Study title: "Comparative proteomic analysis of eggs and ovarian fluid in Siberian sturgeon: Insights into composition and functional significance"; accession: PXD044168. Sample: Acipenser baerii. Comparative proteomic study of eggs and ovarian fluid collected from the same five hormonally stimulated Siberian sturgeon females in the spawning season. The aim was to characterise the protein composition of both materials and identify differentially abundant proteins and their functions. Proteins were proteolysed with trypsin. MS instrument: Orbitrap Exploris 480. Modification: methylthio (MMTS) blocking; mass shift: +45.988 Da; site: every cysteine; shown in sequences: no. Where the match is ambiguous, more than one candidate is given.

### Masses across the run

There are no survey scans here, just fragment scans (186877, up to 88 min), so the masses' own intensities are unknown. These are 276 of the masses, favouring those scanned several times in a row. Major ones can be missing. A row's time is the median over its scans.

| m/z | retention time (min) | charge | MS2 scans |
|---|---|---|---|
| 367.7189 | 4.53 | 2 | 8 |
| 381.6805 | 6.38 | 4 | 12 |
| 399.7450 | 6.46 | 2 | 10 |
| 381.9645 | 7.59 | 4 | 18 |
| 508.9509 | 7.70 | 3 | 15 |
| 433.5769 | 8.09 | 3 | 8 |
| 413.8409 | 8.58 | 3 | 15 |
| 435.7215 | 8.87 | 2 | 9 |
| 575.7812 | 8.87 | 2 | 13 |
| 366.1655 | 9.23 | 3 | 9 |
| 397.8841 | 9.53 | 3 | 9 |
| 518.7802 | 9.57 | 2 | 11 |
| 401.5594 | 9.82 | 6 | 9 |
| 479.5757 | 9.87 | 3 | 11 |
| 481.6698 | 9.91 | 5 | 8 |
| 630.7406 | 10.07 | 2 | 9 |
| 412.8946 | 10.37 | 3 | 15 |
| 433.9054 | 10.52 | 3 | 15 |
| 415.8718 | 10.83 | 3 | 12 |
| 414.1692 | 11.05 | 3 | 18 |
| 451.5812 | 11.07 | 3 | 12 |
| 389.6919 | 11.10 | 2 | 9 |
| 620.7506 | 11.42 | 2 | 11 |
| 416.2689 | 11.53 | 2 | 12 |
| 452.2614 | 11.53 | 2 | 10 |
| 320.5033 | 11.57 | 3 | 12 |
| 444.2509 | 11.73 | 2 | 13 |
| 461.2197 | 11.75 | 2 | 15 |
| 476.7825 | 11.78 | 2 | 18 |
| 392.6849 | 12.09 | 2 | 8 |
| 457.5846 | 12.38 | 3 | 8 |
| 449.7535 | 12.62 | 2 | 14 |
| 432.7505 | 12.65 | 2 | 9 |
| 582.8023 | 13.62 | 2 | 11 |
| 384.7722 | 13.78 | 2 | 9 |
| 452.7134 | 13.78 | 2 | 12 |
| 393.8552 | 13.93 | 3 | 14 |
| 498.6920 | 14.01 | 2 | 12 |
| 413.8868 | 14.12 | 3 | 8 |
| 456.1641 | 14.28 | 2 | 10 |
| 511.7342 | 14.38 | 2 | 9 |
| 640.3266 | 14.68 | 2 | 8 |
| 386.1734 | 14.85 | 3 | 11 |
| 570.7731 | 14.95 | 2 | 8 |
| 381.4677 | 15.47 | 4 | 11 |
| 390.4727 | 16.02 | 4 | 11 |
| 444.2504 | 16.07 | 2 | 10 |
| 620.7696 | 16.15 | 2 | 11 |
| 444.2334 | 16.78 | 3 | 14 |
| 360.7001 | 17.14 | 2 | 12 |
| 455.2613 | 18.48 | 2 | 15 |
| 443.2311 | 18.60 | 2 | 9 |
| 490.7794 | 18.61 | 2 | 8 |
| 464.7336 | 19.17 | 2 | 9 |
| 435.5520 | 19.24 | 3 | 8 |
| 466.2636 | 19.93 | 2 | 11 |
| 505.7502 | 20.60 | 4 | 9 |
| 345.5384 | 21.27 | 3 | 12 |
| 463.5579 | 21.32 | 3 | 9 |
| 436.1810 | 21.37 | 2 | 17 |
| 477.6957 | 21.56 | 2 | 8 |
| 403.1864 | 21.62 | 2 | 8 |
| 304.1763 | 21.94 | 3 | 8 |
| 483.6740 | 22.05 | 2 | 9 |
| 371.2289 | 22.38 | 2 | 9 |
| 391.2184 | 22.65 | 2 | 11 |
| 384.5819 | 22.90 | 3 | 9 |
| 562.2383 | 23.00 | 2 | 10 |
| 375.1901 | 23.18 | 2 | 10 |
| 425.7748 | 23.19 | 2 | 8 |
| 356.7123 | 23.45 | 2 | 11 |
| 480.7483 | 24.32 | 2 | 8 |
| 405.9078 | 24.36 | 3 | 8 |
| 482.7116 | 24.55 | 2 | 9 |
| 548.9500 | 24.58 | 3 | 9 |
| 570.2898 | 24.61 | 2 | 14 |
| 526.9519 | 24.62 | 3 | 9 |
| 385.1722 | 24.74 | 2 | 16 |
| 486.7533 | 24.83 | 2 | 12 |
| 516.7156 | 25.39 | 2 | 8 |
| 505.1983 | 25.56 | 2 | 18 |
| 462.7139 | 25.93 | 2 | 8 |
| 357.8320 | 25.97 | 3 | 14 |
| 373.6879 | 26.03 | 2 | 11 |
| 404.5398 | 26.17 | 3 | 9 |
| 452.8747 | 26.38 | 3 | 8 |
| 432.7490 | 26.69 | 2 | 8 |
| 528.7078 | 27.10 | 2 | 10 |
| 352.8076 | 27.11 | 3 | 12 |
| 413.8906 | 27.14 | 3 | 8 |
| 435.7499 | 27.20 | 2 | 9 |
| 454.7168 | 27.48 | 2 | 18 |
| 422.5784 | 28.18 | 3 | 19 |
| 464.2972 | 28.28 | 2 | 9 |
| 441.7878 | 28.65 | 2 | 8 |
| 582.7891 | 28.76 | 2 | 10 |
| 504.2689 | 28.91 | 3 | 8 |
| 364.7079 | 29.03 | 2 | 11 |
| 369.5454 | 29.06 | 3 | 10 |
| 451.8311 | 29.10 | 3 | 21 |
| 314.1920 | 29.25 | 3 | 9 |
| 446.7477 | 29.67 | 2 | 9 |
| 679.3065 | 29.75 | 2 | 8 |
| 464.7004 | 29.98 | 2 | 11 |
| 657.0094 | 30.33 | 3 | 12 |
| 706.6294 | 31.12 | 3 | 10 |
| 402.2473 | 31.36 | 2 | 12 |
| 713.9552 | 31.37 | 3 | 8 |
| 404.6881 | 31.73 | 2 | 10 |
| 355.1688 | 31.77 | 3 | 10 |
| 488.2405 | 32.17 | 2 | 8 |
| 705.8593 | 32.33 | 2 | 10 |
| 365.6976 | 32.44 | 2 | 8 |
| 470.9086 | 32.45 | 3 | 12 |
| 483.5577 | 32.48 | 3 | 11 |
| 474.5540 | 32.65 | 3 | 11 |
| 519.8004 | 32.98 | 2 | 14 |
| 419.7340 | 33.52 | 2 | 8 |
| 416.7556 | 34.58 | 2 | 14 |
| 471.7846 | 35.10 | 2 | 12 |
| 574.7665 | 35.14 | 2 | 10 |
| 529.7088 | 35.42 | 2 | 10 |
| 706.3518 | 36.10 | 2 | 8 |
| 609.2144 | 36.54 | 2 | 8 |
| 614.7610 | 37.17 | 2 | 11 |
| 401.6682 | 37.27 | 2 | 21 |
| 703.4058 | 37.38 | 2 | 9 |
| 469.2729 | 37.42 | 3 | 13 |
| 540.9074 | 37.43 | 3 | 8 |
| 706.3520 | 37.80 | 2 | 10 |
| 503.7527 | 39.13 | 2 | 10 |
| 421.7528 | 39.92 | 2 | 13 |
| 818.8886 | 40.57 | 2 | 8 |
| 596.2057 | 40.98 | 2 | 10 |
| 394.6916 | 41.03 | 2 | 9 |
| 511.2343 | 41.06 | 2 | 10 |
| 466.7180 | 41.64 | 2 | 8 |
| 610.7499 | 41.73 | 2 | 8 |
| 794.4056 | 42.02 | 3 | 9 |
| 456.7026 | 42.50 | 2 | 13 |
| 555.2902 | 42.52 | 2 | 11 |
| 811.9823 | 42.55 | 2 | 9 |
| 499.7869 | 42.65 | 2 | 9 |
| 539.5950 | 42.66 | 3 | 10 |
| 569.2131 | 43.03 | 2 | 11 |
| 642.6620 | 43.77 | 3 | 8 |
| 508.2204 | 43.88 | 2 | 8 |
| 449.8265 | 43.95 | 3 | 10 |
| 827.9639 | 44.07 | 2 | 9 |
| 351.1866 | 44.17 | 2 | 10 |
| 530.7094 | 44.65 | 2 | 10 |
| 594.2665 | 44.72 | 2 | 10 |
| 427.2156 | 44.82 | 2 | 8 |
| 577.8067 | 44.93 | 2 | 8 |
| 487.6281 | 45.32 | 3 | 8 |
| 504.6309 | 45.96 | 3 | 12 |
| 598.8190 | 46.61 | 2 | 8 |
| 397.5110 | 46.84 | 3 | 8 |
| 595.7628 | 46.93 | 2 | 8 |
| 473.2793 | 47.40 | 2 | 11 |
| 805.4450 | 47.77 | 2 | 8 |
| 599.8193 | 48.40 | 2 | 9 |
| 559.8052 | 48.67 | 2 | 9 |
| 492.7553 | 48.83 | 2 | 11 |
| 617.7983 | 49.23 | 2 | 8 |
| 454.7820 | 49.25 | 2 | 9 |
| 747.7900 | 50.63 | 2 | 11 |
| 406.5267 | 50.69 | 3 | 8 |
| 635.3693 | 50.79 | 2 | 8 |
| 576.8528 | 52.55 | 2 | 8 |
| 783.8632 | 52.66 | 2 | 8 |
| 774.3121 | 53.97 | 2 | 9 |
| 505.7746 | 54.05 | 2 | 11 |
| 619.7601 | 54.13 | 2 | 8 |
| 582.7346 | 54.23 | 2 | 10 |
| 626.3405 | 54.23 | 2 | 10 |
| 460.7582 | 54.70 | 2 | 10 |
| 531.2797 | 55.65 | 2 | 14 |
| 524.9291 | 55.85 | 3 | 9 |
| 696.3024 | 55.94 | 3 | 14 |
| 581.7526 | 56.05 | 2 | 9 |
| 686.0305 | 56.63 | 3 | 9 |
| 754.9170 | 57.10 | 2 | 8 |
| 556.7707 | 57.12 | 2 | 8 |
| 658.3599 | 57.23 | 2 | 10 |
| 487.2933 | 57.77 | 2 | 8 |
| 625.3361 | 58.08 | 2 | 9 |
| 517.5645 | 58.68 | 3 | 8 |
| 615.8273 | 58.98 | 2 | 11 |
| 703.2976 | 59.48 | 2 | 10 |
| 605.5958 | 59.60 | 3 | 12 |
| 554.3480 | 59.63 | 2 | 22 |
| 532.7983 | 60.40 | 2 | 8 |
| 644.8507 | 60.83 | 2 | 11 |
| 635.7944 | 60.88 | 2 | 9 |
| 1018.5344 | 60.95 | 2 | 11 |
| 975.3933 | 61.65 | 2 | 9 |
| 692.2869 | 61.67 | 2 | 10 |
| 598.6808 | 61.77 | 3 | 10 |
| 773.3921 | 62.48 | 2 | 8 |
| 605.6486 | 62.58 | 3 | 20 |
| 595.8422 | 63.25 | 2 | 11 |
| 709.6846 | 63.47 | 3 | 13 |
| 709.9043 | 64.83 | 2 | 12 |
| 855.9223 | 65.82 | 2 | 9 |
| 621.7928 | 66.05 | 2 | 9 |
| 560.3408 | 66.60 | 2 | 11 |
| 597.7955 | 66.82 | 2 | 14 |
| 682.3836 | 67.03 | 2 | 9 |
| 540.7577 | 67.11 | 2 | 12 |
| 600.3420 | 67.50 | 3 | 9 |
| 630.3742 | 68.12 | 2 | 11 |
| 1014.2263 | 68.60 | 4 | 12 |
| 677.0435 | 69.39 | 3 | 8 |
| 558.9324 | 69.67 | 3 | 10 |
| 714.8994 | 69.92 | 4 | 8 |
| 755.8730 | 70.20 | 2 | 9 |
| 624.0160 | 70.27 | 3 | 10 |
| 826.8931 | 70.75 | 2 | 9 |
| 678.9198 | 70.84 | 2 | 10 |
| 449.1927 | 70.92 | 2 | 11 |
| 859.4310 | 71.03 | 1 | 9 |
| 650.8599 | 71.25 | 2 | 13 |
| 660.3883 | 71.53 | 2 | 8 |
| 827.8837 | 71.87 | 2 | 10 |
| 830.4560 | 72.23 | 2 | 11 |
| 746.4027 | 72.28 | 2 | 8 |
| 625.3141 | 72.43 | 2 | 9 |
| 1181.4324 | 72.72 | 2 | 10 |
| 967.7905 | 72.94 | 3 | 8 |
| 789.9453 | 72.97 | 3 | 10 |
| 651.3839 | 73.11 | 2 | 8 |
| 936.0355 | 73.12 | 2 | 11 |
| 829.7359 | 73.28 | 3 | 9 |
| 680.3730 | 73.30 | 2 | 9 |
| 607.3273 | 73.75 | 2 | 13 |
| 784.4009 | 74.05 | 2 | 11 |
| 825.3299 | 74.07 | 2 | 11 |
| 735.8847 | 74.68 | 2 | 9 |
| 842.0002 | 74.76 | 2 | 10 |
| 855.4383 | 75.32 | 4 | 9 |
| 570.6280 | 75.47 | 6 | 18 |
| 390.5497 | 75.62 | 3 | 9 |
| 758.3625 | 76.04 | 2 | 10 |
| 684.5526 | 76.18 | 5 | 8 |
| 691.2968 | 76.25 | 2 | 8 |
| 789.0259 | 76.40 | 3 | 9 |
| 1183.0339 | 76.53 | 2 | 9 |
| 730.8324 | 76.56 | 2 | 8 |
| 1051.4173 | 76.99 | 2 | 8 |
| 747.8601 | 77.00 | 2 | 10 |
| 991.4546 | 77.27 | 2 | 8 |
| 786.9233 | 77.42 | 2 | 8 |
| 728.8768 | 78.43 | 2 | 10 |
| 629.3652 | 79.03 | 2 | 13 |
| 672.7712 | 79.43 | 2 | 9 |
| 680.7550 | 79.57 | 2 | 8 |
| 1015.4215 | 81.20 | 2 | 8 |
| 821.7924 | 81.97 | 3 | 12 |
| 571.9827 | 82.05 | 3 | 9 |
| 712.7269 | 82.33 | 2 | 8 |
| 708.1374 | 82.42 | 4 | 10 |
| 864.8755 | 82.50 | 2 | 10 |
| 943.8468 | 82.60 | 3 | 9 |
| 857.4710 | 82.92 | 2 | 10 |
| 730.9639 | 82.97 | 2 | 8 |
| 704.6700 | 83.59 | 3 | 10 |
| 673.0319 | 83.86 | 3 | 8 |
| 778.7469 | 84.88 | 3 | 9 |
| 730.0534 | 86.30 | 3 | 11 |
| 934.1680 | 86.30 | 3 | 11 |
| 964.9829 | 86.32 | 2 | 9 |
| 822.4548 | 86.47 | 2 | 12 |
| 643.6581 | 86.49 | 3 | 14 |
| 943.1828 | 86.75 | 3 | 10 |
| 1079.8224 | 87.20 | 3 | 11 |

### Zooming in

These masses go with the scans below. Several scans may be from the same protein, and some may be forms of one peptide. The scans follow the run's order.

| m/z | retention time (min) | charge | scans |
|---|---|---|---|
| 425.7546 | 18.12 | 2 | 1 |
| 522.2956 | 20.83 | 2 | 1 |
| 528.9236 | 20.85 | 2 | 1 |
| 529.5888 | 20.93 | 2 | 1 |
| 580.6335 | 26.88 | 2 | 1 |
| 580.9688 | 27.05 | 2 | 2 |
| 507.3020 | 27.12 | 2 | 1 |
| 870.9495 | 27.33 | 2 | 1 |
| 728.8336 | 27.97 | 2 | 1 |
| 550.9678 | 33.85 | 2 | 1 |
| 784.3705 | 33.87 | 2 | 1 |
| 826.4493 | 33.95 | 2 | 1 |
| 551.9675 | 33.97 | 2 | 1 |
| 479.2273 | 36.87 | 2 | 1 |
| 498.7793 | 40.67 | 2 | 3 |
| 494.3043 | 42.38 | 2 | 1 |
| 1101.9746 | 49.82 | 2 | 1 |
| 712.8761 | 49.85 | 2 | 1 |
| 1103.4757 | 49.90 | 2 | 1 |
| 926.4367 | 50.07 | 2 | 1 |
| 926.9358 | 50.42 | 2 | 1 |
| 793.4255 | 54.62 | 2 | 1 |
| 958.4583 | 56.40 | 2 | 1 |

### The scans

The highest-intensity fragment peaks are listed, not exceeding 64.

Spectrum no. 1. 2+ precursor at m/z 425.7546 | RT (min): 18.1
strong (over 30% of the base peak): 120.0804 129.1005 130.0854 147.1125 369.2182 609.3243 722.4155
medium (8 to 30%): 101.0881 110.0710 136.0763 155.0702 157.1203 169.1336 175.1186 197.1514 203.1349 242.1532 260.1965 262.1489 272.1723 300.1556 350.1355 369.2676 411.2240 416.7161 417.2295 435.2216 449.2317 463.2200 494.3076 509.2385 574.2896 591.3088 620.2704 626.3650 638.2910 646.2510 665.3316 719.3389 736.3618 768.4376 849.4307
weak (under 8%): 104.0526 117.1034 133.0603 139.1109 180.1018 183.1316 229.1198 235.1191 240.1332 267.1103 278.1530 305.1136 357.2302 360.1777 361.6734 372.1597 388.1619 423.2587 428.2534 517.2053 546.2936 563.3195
Best match: KLDAYLK [98%]
From: Carboxypeptidase B (EOD39_8453, A0A444U3W3, Acipenser ruthenus)
Marked peaks: y1-H2O (129.1005); y1-NH3 (130.0854); immonium Y (136.0763); y1 (147.1125); y2 (260.1965); internal LDA (300.1556); internal DAY (350.1355); b4-NH3 (411.2240); y3 (423.2587); b4 (428.2534); internal LDAY (463.2200); a5 (563.3195); b5-NH3 (574.2896); b5 (591.3088); y5 (609.3243); y6 (722.4155)

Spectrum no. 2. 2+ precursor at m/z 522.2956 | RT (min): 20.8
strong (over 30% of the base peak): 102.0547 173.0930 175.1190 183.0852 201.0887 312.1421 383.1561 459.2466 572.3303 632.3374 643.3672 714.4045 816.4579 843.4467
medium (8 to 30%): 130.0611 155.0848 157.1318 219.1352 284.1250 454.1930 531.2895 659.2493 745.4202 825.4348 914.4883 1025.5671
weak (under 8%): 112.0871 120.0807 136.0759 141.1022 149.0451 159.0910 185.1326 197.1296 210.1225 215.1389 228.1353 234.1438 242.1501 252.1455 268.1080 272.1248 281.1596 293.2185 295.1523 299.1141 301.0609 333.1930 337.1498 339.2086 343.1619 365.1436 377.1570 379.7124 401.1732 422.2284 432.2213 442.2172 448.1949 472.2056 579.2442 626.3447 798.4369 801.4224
Best match: QVALTVQER [99%]
From: Alpha-aminoadipic semialdehyde dehydrogenase (ALDH7A1, A0AAD8GKT7, Acipenser oxyrinchus)
Marked peaks: immonium E (102.0547); immonium R-NH3 (112.0871); y1 (175.1190); b2-H2O (210.1225); b2 (228.1353); b3-H2O (281.1596); y3 (432.2213); y4 (531.2895); y5 (632.3374); y6 (745.4202); y7 (816.4579)

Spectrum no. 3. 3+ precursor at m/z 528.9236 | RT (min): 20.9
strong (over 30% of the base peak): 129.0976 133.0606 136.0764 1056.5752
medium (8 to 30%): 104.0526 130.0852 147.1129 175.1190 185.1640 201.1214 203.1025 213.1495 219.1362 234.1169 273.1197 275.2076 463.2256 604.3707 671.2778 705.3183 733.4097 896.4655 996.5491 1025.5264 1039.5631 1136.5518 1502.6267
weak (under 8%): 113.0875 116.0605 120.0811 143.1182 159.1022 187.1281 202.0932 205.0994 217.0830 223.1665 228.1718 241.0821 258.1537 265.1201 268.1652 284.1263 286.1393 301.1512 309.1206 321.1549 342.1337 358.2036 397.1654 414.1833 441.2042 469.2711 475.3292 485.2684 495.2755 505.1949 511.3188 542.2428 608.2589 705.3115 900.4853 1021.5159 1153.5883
Best match: QATMQEYEETVKK [99%]
From: Alpha-aminoadipic semialdehyde dehydrogenase (ALDH7A1, A0AAD8GKT7, Acipenser oxyrinchus)
Marked peaks: immonium M (104.0526); y1-NH3 (130.0852); immonium Y (136.0764); y1 (147.1129); y2 (275.2076); b3-NH3 (284.1263); b3 (301.1512); y6-H2O^2+ (358.2036); b4-H2O (414.1833); y4 (475.3292); b5-H2O (542.2428); y5 (604.3707); b6-H2O (671.2778); y6 (733.4097); y7 (896.4655); y8 (1025.5264); y9-NH3 (1136.5518); y9 (1153.5883)

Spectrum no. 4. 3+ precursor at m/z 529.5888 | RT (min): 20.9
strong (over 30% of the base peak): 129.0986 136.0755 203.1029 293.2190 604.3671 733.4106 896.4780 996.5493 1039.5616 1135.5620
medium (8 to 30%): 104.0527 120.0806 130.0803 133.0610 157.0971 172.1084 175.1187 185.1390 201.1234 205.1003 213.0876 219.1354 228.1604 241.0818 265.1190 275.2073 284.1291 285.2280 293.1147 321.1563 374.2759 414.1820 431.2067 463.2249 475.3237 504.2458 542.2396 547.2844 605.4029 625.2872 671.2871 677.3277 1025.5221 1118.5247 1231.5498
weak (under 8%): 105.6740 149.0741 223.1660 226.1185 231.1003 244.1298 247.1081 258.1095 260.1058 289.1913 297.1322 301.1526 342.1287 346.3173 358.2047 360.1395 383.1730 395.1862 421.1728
Best match: QATMQEYEETVKK with an M+2 precursor [90%]
From: Alpha-aminoadipic semialdehyde dehydrogenase (ALDH7A1, A0AAD8GKT7, Acipenser oxyrinchus)
Marked peaks: immonium M (104.0527); immonium Y (136.0755); a2 (172.1084); internal TV (201.1234); internal QE (258.1095); internal MQ (260.1058); internal EY-CO (265.1190); y2 (275.2073); b3-NH3 (284.1291); internal EY (293.1147); b3 (301.1526); internal EET-H2O (342.1287); y6-H2O^2+ (358.2047); internal EET (360.1395); y3 (374.2759); b4-H2O (414.1820); internal QEY (421.1728); y4 (475.3237); b5-H2O (542.2396); y5 (604.3671); b6-H2O (671.2871); y6 (733.4106); y7 (896.4780); y8 (1025.5221); y9-H2O (1135.5620)

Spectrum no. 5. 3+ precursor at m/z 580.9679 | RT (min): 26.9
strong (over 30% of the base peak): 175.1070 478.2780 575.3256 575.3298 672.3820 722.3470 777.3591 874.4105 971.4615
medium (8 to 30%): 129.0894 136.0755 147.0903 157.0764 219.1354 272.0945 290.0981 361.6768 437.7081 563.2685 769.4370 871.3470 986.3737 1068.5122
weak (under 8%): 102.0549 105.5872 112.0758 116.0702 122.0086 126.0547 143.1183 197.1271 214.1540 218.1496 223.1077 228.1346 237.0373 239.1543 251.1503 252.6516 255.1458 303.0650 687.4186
Best match: IHVGAPPPPPPMSSAER with an M+1 precursor [90%]
From: Carboxypeptidase B (EOD39_8453, A0A444U3W3, Acipenser ruthenus)
Marked peaks: immonium E (102.0549); y4-NH3^2+ (223.1077); internal VGA (228.1346); b2 (251.1503); y8^2+ (437.7081); b5 (478.2780); b6 (575.3298); b7 (672.3820); b8 (769.4370); y7 (777.3591); y8 (874.4105); y9 (971.4615); y10 (1068.5122)

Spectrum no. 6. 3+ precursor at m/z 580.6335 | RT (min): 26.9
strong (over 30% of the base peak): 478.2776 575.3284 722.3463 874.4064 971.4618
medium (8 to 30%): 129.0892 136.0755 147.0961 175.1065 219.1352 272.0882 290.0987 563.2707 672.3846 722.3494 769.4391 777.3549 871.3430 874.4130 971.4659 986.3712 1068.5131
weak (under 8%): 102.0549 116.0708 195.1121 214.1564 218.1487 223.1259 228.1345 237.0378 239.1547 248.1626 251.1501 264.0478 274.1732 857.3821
Best match: IHVGAPPPPPPMSSAER [90%]
From: Carboxypeptidase B (EOD39_8453, A0A444U3W3, Acipenser ruthenus)
Marked peaks: immonium E (102.0549); internal PP (195.1121); internal VGA (228.1345); b2 (251.1501); b5 (478.2776); b6 (575.3284); b7 (672.3846); b8 (769.4391); y7 (777.3549); y8-NH3 (857.3821); y8 (874.4064); y9 (971.4618); y10 (1068.5131)

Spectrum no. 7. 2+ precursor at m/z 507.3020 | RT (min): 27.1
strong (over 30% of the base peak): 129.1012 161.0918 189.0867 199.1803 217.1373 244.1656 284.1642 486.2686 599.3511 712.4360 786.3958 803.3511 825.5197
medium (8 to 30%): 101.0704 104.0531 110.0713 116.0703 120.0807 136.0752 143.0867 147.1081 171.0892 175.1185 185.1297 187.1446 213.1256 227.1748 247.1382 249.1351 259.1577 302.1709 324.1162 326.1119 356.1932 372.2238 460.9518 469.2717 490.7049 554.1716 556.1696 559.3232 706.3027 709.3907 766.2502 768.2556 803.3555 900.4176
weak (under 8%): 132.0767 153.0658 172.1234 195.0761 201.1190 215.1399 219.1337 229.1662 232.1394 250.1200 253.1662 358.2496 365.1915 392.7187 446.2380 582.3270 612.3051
Best match: STLLINQPK [99%]
From: Alpha-aminoadipic semialdehyde dehydrogenase (ALDH7A1, A0AAD8GKT7, Acipenser oxyrinchus)
Marked peaks: immonium Q (101.0704); y1-H2O (129.1012); a2 (161.0918); b2 (189.0867); y2 (244.1656); b3-H2O (284.1642); b3 (302.1709); internal INQ (356.1932); y3 (372.2238); y4 (486.2686); y5-NH3 (582.3270); y5 (599.3511); y6 (712.4360); y7 (825.5197)

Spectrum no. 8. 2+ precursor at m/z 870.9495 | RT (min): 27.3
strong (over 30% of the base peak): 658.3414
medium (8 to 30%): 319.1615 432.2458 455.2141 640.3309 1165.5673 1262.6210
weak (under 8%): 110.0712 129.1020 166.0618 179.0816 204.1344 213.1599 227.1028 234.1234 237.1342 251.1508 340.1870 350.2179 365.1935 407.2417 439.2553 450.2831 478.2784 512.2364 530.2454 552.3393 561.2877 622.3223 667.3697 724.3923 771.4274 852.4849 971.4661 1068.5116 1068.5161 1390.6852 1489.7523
Best match: IHVGAPPPPPPMSSAER with an M+1 precursor [90%]
From: Carboxypeptidase B (EOD39_8453, A0A444U3W3, Acipenser ruthenus)
Marked peaks: immonium H (110.0712); b2 (251.1508); b3 (350.2179); internal HVGA (365.1935); b4 (407.2417); a5 (450.2831); b5 (478.2784); y9 (971.4661); y10 (1068.5161); y11 (1165.5673); y12 (1262.6210); y14 (1390.6852); y15 (1489.7523)

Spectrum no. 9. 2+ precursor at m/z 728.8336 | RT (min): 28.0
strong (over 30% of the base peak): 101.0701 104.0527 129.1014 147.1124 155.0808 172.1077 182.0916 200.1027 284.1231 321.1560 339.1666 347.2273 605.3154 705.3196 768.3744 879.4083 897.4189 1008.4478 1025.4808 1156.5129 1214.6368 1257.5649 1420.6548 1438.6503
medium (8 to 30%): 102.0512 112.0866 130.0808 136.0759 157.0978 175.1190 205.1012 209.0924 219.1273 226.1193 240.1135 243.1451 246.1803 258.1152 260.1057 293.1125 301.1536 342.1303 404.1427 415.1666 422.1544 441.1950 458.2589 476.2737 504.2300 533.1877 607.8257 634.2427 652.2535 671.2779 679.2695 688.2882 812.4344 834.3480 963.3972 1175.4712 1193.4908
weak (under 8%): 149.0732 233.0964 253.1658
Relative to scan 3, this peptide measures about 128.10 Da lighter. Shared peaks include that scan's b3 and y1. Moved by the same mass: that scan's y4 to 347.2273 (y3 here), y5 to 476.2737 (y4 here), y6 to 605.3154 (y5 here), y7 to 768.3744 (y6 here), y8 to 897.4189 (y7 here).
Best match: QATMQEYEETVK [99%]
From: Alpha-aminoadipic semialdehyde dehydrogenase (ALDH7A1, A0AAD8GKT7, Acipenser oxyrinchus)
Marked peaks: a1 (101.0701); immonium M (104.0527); y1-H2O (129.1014); immonium Y (136.0759); y1 (147.1124); a2 (172.1077); b2-H2O (182.0916); b2 (200.1027); internal TM-CO (205.1012); internal TM (233.0964); y2 (246.1803); internal MQ (260.1057); b3-NH3 (284.1231); internal EY (293.1125); b3 (301.1536); y3 (347.2273); internal EYE-H2O (404.1427); b4-NH3 (415.1666); internal EYE (422.1544); y4-H2O (458.2589); y4 (476.2737); y8-H2O^2+ (504.2300); y5 (605.3154); b6-H2O (671.2779); y6 (768.3744); b7-H2O (834.3480); y7-H2O (879.4083); y7 (897.4189); b8-H2O (963.3972); y8-NH3 (1008.4478); y8 (1025.4808); y9 (1156.5129); b10-H2O (1193.4908); y10 (1257.5649)

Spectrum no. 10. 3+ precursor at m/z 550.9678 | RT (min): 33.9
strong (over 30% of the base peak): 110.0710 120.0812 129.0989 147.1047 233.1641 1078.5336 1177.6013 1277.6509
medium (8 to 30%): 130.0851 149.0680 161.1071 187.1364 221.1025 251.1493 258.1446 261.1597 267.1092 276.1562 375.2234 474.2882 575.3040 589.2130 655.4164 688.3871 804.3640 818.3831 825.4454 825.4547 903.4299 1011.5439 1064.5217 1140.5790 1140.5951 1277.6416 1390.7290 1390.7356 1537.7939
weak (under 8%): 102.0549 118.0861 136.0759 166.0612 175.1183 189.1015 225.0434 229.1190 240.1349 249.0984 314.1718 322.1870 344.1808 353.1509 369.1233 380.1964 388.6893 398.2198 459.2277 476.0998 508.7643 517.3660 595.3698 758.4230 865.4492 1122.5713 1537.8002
Best match: LFLHESVHDVVVEK [99%]
From: Alpha-aminoadipic semialdehyde dehydrogenase (ALDH7A1, A0AAD8GKT7, Acipenser oxyrinchus)
Marked peaks: immonium E (102.0549); immonium H (110.0710); immonium F (120.0812); y1-NH3 (130.0851); internal VE (229.1190); a2 (233.1641); internal HE-H2O (249.0984); internal LH (251.1493); y2-H2O (258.1446); b2 (261.1597); internal HE (267.1092); y2 (276.1562); internal DVV (314.1718); y3 (375.2234); internal FLH (398.2198); y4 (474.2882); y6 (688.3871); y7 (825.4454); y9 (1011.5439); b9 (1078.5336); y10-H2O (1122.5713); y10 (1140.5951); b10 (1177.6013); y11 (1277.6509); y12 (1390.7356); y13 (1537.8002)

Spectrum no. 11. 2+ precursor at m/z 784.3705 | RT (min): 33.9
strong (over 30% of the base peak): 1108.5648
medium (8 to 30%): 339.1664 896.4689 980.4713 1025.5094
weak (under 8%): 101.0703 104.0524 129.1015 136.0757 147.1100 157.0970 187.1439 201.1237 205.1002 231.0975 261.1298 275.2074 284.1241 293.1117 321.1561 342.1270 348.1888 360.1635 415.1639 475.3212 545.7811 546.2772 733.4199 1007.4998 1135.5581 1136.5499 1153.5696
Relative to scan 3, this peptide measures about 17.02 Da lighter. The peaks in common include that scan's y1, y2, y4, y7, y8 and y9. Shifted by that mass: scan 3's b3 to 284.1241.
Best match: [Gln->pyro-Glu]-QATMQEYEETVKK [99%]
From: Alpha-aminoadipic semialdehyde dehydrogenase (ALDH7A1, A0AAD8GKT7, Acipenser oxyrinchus)
Marked peaks: immonium Q (101.0703); immonium M (104.0524); y1-H2O (129.1015); immonium Y (136.0757); y1 (147.1100); y2 (275.2074); b3 (284.1241); b4 (415.1639); y4 (475.3212); y7 (896.4689); y8-H2O (1007.4998); y8 (1025.5094); y9-H2O (1135.5581); y9-NH3 (1136.5499); y9 (1153.5696)

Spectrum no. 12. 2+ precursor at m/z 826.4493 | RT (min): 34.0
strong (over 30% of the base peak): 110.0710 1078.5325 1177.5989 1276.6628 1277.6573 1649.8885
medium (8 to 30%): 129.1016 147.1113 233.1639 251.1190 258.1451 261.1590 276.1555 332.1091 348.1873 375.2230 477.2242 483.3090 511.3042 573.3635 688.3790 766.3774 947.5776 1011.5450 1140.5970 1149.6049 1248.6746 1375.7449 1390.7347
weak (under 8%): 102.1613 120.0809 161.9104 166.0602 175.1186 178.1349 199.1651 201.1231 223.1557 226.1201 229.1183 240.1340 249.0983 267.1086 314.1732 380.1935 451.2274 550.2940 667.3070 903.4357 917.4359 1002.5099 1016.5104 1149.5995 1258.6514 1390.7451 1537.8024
Best match: LFLHESVHDVVVEK with an M+1 precursor [99%]
From: Alpha-aminoadipic semialdehyde dehydrogenase (ALDH7A1, A0AAD8GKT7, Acipenser oxyrinchus)
Marked peaks: immonium H (110.0710); immonium F (120.0809); y1-H2O (129.1016); y1 (147.1113); internal VE-CO (201.1231); internal VE (229.1183); a2 (233.1639); internal HE-H2O (249.0983); y2-H2O (258.1451); b2 (261.1590); internal HE (267.1086); y2 (276.1555); internal DVV (314.1732); y3 (375.2230); internal LHE (380.1935); internal VHDV (451.2274); a4 (483.3090); b4 (511.3042); y5 (573.3635); y6 (688.3790); y9 (1011.5450); b9 (1078.5325); y10 (1140.5970); a10 (1149.6049); b10 (1177.5989); a11 (1248.6746); b11-H2O (1258.6514); b11 (1276.6628); y11 (1277.6573); b12 (1375.7449); y12 (1390.7347); y13 (1537.8024)

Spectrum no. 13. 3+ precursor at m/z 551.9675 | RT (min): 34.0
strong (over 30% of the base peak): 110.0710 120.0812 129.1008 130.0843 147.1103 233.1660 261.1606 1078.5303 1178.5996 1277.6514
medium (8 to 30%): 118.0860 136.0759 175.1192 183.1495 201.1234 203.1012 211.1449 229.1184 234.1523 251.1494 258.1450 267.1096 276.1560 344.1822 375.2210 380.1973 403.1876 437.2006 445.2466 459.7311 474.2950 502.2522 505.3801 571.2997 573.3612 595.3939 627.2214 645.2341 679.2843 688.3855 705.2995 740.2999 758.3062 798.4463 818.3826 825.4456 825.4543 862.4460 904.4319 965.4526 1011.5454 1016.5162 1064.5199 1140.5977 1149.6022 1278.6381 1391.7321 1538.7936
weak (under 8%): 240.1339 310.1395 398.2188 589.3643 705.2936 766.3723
Best match: LFLHESVHDVVVEK with an M+3 precursor [99%]
From: Alpha-aminoadipic semialdehyde dehydrogenase (ALDH7A1, A0AAD8GKT7, Acipenser oxyrinchus)
Marked peaks: immonium H (110.0710); immonium F (120.0812); y1-H2O (129.1008); y1-NH3 (130.0843); y1 (147.1103); internal VE-CO (201.1234); internal VE (229.1184); a2 (233.1660); internal LH (251.1494); y2-H2O (258.1450); b2 (261.1606); internal HE (267.1096); y2 (276.1560); y3 (375.2210); internal FLH (398.2188); y4 (474.2950); y5 (573.3612); y6 (688.3855); y7 (825.4456); y9 (1011.5454); b9 (1078.5303); y10 (1140.5977); y11 (1277.6514)

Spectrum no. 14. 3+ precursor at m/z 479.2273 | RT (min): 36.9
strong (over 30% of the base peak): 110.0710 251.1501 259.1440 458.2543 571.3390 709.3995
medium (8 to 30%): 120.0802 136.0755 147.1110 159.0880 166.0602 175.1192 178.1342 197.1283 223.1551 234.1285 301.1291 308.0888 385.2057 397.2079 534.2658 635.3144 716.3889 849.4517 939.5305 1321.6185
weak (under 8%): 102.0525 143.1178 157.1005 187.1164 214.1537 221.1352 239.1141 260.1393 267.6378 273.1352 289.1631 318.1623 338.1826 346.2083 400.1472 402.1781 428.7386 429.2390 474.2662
Best match: LHCWTLTHYSK with an M+1 precursor [99%]
From: Carboxypeptidase B (EOD39_8453, A0A444U3W3, Acipenser ruthenus)
Marked peaks: immonium H (110.0710); immonium Y (136.0755); y1 (147.1110); a2 (223.1551); b2 (251.1501); y4^2+ (267.6378); y5^2+ (318.1623); y3 (397.2079); b3 (400.1472); internal THY (402.1781); y4 (534.2658); y5 (635.3144); y7 (849.4517)

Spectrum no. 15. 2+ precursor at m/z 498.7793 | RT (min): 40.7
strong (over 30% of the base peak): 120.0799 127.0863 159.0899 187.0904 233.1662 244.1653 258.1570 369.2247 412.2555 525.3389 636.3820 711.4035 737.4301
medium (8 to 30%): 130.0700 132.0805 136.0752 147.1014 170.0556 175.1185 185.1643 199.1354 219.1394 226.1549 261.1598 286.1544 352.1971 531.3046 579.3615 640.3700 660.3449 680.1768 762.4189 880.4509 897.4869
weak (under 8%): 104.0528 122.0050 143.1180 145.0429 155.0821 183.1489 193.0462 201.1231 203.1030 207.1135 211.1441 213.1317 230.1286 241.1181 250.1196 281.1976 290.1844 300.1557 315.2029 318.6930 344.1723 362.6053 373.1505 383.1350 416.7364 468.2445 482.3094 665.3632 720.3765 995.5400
Best match: VWADIPAPK [99%]
From: Alpha-aminoadipic semialdehyde dehydrogenase (ALDH7A1, A0AAD8GKT7, Acipenser oxyrinchus)
Marked peaks: immonium W (159.0899); y2-H2O (226.1549); y2 (244.1653); a2 (258.1570); b2 (286.1544); internal ADI (300.1557); y3 (315.2029); internal WAD (373.1505); y4 (412.2555); y5 (525.3389); y6 (640.3700); y7 (711.4035); y8-NH3 (880.4509); y8 (897.4869)

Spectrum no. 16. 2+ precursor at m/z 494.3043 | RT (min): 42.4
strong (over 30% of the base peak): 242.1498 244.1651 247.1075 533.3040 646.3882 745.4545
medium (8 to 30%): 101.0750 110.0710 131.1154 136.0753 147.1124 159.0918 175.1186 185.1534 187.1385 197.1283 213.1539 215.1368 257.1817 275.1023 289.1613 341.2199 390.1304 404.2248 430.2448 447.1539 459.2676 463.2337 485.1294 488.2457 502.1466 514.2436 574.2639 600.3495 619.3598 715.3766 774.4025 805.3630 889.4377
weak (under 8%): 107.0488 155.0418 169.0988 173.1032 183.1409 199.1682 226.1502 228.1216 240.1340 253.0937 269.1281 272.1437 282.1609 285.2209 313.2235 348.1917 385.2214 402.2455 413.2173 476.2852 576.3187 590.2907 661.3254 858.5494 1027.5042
Best match: GALVLGTSLR with an M+1 precursor [99%]
From: Carboxypeptidase B (EOD39_8453, A0A444U3W3, Acipenser ruthenus)
Marked peaks: y1 (175.1186); b3 (242.1498); a4 (313.2235); b4 (341.2199); y4 (476.2852); y5 (533.3040); y6 (646.3882); y7 (745.4545); y8 (858.5494)

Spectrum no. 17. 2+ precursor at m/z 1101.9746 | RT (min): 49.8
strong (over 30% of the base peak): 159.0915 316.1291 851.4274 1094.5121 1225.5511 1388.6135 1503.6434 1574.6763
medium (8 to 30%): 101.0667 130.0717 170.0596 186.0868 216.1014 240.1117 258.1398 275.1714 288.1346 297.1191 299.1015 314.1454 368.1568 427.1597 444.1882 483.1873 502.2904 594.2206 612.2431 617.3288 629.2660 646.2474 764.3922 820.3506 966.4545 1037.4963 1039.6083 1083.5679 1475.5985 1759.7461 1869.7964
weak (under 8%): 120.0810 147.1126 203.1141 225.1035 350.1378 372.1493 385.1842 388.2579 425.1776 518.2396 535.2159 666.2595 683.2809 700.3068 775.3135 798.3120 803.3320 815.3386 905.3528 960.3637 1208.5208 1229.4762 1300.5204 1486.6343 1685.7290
Best match: WEQGQADYMGADSFDNIQK [99%]
From: Carboxypeptidase B (EOD39_8453, A0A444U3W3, Acipenser ruthenus)
Marked peaks: immonium F (120.0810); y1 (147.1126); immonium W (159.0915); internal QG (186.0868); y2 (275.1714); a2 (288.1346); internal QGQ (314.1454); b2 (316.1291); internal ADY (350.1378); internal GQAD (372.1493); internal QGQA (385.1842); y3 (388.2579); b3-NH3 (427.1597); b3 (444.1882); b5-NH3 (612.2431); y5 (617.3288); b5 (629.2660); b6-NH3 (683.2809); b6 (700.3068); y6 (764.3922); b7-NH3 (798.3120); b7 (815.3386); y7 (851.4274); y8 (966.4545); y9 (1037.4963); y10 (1094.5121); y11-NH3 (1208.5208); y11 (1225.5511); y12 (1388.6135); y13-NH3 (1486.6343); y13 (1503.6434); y14 (1574.6763); y15-NH3 (1685.7290); y16 (1759.7461); y17-H2O (1869.7964)

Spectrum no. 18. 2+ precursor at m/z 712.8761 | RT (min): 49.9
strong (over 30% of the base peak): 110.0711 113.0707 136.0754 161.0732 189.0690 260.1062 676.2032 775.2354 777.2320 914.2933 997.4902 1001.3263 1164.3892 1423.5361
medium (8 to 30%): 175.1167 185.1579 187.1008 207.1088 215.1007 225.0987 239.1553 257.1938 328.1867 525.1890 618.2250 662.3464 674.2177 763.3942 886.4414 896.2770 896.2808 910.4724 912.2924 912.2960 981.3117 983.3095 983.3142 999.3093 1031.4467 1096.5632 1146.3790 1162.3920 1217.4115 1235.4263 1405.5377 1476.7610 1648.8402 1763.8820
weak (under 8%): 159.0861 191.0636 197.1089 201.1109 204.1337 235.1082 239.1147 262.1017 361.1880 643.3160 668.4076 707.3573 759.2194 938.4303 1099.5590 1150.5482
Best match: VDLVSFTGSTNVGK with an M+1 precursor [90%]
From: Alpha-aminoadipic semialdehyde dehydrogenase (ALDH7A1, A0AAD8GKT7, Acipenser oxyrinchus)
Marked peaks: y2 (204.1337); b2 (215.1007); b3 (328.1867); y7 (662.3464); y8 (763.3942); y10 (997.4902); y11 (1096.5632)

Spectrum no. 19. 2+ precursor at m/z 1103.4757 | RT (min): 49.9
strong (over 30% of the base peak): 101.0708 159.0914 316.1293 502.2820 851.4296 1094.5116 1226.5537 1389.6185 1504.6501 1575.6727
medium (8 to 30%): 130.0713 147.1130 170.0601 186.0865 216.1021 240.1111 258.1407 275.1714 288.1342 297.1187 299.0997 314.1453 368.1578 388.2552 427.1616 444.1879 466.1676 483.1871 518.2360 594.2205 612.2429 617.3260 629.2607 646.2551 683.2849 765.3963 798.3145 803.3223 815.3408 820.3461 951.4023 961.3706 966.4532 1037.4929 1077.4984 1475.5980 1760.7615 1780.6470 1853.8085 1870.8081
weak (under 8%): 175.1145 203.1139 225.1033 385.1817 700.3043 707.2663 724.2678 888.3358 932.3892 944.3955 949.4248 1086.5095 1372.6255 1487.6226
Best match: WEQGQADYMGADSFDNIQK with an M+3 precursor [99%]
From: Carboxypeptidase B (EOD39_8453, A0A444U3W3, Acipenser ruthenus)
Marked peaks: immonium Q (101.0708); y1 (147.1130); immonium W (159.0914); internal QG (186.0865); y2 (275.1714); a2 (288.1342); internal QGQ (314.1453); b2 (316.1293); internal QGQA (385.1817); y3 (388.2552); b3-NH3 (427.1616); b3 (444.1879); b5-NH3 (612.2429); y5 (617.3260); b6-NH3 (683.2849); b6 (700.3043); y7 (851.4296); y8-NH3 (949.4248); b8-NH3 (961.3706); y8 (966.4532); y9 (1037.4929); y10 (1094.5116); y17-NH3 (1870.8081)

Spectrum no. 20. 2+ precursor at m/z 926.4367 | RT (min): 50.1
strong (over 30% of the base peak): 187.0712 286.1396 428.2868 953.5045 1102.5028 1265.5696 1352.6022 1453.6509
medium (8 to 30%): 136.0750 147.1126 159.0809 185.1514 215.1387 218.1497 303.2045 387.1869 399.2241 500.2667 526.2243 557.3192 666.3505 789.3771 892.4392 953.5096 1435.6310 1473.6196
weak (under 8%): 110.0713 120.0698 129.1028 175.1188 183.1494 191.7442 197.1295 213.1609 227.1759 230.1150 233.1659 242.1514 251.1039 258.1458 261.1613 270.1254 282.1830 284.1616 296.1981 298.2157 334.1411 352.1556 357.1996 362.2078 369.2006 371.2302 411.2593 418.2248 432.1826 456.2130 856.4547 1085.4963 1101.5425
Best match: GEVITSYCPANNEPIAK [99%]
From: Alpha-aminoadipic semialdehyde dehydrogenase (ALDH7A1, A0AAD8GKT7, Acipenser oxyrinchus)
Marked peaks: y1-H2O (129.1028); immonium Y (136.0750); y1 (147.1126); b2 (187.0712); internal IT-H2O (197.1295); internal VI (213.1609); internal IT (215.1387); y2 (218.1497); internal SY (251.1039); a3 (258.1458); internal PIA (282.1830); b3 (286.1396); a4 (371.2302); b4 (399.2241); y4-NH3 (411.2593); y4 (428.2868); b5 (500.2667); internal PANNE (526.2243); y8 (856.4547); y9 (953.5045); y10 (1102.5028); y11 (1265.5696); y12 (1352.6022); y13-H2O (1435.6310); y13 (1453.6509)

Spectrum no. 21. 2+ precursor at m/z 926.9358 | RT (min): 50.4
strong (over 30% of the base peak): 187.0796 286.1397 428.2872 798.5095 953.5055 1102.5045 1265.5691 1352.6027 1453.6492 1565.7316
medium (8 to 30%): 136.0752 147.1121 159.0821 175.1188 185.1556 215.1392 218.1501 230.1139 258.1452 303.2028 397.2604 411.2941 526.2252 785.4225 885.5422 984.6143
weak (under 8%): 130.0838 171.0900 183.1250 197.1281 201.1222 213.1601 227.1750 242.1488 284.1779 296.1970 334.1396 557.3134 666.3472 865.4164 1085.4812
Best match: GEVITSYCPANNEPIAK with an M+1 precursor [99%]
From: Alpha-aminoadipic semialdehyde dehydrogenase (ALDH7A1, A0AAD8GKT7, Acipenser oxyrinchus)
Marked peaks: immonium Y (136.0752); y1 (147.1121); internal IT-H2O (197.1281); y2-NH3 (201.1222); internal VI (213.1601); internal IT (215.1392); y2 (218.1501); a3 (258.1452); b3 (286.1397); y4 (428.2872); internal PANNE (526.2252); y7 (785.4225); y9 (953.5055); y10-NH3 (1085.4812); y10 (1102.5045); y11 (1265.5691); y12 (1352.6027); y13 (1453.6492)

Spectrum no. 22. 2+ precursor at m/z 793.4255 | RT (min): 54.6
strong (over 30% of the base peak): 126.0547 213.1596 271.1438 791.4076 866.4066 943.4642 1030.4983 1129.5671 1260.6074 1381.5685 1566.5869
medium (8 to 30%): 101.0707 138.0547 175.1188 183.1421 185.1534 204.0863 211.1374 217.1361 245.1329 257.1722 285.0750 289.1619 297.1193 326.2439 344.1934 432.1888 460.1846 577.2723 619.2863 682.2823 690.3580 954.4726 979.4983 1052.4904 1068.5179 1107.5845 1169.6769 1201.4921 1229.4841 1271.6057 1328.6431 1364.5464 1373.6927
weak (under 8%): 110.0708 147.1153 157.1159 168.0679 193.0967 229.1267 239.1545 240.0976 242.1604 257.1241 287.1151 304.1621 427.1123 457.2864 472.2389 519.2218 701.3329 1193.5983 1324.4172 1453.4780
Best match: LVIMVSPQVSEPMR [99%]
From: Carboxypeptidase B (EOD39_8453, A0A444U3W3, Acipenser ruthenus)
Marked peaks: immonium Q (101.0707); y1 (175.1188); b2 (213.1596); b3 (326.2439); b4 (457.2864); y8^2+ (472.2389); y5 (619.2863); y6-NH3 (701.3329); y8 (943.4642); y9 (1030.4983); y10 (1129.5671); y11 (1260.6074); y12 (1373.6927)

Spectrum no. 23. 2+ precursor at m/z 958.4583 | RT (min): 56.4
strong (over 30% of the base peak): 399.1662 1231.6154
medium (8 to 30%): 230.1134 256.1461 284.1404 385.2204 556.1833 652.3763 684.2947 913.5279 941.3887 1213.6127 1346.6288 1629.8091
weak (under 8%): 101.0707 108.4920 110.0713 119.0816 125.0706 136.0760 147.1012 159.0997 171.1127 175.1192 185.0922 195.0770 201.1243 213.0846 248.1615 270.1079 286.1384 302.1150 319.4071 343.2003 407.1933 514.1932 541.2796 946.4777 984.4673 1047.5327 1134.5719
Best match: IGDPWDPSTMYGPLHTK with an M+1 precursor [99%]
From: Alpha-aminoadipic semialdehyde dehydrogenase (ALDH7A1, A0AAD8GKT7, Acipenser oxyrinchus)
Marked peaks: immonium H (110.0713); immonium Y (136.0760); b2 (171.1127); internal PS (185.0922); internal DP (213.0846); y2 (248.1615); internal PW-CO (256.1461); internal GDP (270.1079); internal PW (284.1404); b3 (286.1384); internal WD (302.1150); y3 (385.2204); internal DPW (399.1662); internal DPWD (514.1932); y6 (652.3763); b6 (684.2947); y8 (946.4777); y9 (1047.5327); y10 (1134.5719); y11-H2O (1213.6127); y11 (1231.6154); y12 (1346.6288)

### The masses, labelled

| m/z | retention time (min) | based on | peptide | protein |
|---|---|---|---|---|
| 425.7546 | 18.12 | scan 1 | KLDAYLK | Carboxypeptidase B (A0A444U3W3) |
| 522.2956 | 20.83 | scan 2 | QVALTVQER | ALDH7A1 |
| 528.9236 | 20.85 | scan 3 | QATMQEYEETVKK | ALDH7A1 |
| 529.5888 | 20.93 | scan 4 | QATMQEYEETVKK with an M+2 precursor | ALDH7A1 |
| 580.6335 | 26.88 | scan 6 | IHVGAPPPPPPMSSAER | Carboxypeptidase B (A0A444U3W3) |
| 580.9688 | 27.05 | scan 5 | IHVGAPPPPPPMSSAER with an M+1 precursor | Carboxypeptidase B (A0A444U3W3) |
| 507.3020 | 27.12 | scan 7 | STLLINQPK | ALDH7A1 |
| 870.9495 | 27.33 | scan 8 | IHVGAPPPPPPMSSAER with an M+1 precursor | Carboxypeptidase B (A0A444U3W3) |
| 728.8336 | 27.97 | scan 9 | QATMQEYEETVK | ALDH7A1 |
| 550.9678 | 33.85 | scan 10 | LFLHESVHDVVVEK | ALDH7A1 |
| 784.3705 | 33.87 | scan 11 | [Gln->pyro-Glu]-QATMQEYEETVKK | ALDH7A1 |
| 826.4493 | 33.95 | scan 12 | LFLHESVHDVVVEK with an M+1 precursor | ALDH7A1 |
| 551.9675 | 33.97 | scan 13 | LFLHESVHDVVVEK with an M+3 precursor | ALDH7A1 |
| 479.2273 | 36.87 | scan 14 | LHCWTLTHYSK with an M+1 precursor | Carboxypeptidase B (A0A444U3W3) |
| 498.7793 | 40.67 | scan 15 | VWADIPAPK | ALDH7A1 |
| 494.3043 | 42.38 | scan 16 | GALVLGTSLR with an M+1 precursor | Carboxypeptidase B (A0A444U3W3) |
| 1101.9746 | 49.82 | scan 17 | WEQGQADYMGADSFDNIQK | Carboxypeptidase B (A0A444U3W3) |
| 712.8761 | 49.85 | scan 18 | VDLVSFTGSTNVGK with an M+1 precursor | ALDH7A1 |
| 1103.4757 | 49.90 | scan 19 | WEQGQADYMGADSFDNIQK with an M+3 precursor | Carboxypeptidase B (A0A444U3W3) |
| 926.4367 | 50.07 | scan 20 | GEVITSYCPANNEPIAK | ALDH7A1 |
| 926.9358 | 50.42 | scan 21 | GEVITSYCPANNEPIAK with an M+1 precursor | ALDH7A1 |
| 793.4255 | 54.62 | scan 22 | LVIMVSPQVSEPMR | Carboxypeptidase B (A0A444U3W3) |
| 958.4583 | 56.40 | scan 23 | IGDPWDPSTMYGPLHTK with an M+1 precursor | ALDH7A1 |

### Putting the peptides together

- Scans 1, 5, 6, 8, 14, 16, 17, 19 and 22: 6 peptides of Carboxypeptidase B (EOD39_8453, A0A444U3W3, Acipenser ruthenus). These scans cover residues 651-660, 668-681, 720-730, 918-934 and 938-963 of its 963 residues.
- Scans 2, 3, 4, 7, 9, 10, 11, 12, 13, 15, 18, 20, 21 and 23: 9 peptides of Alpha-aminoadipic semialdehyde dehydrogenase (ALDH7A1, A0AAD8GKT7, Acipenser oxyrinchus). These scans cover residues 33-41, 66-82, 85-97, 104-112, 270-292, 339-352 and 362-378 of its 542 residues.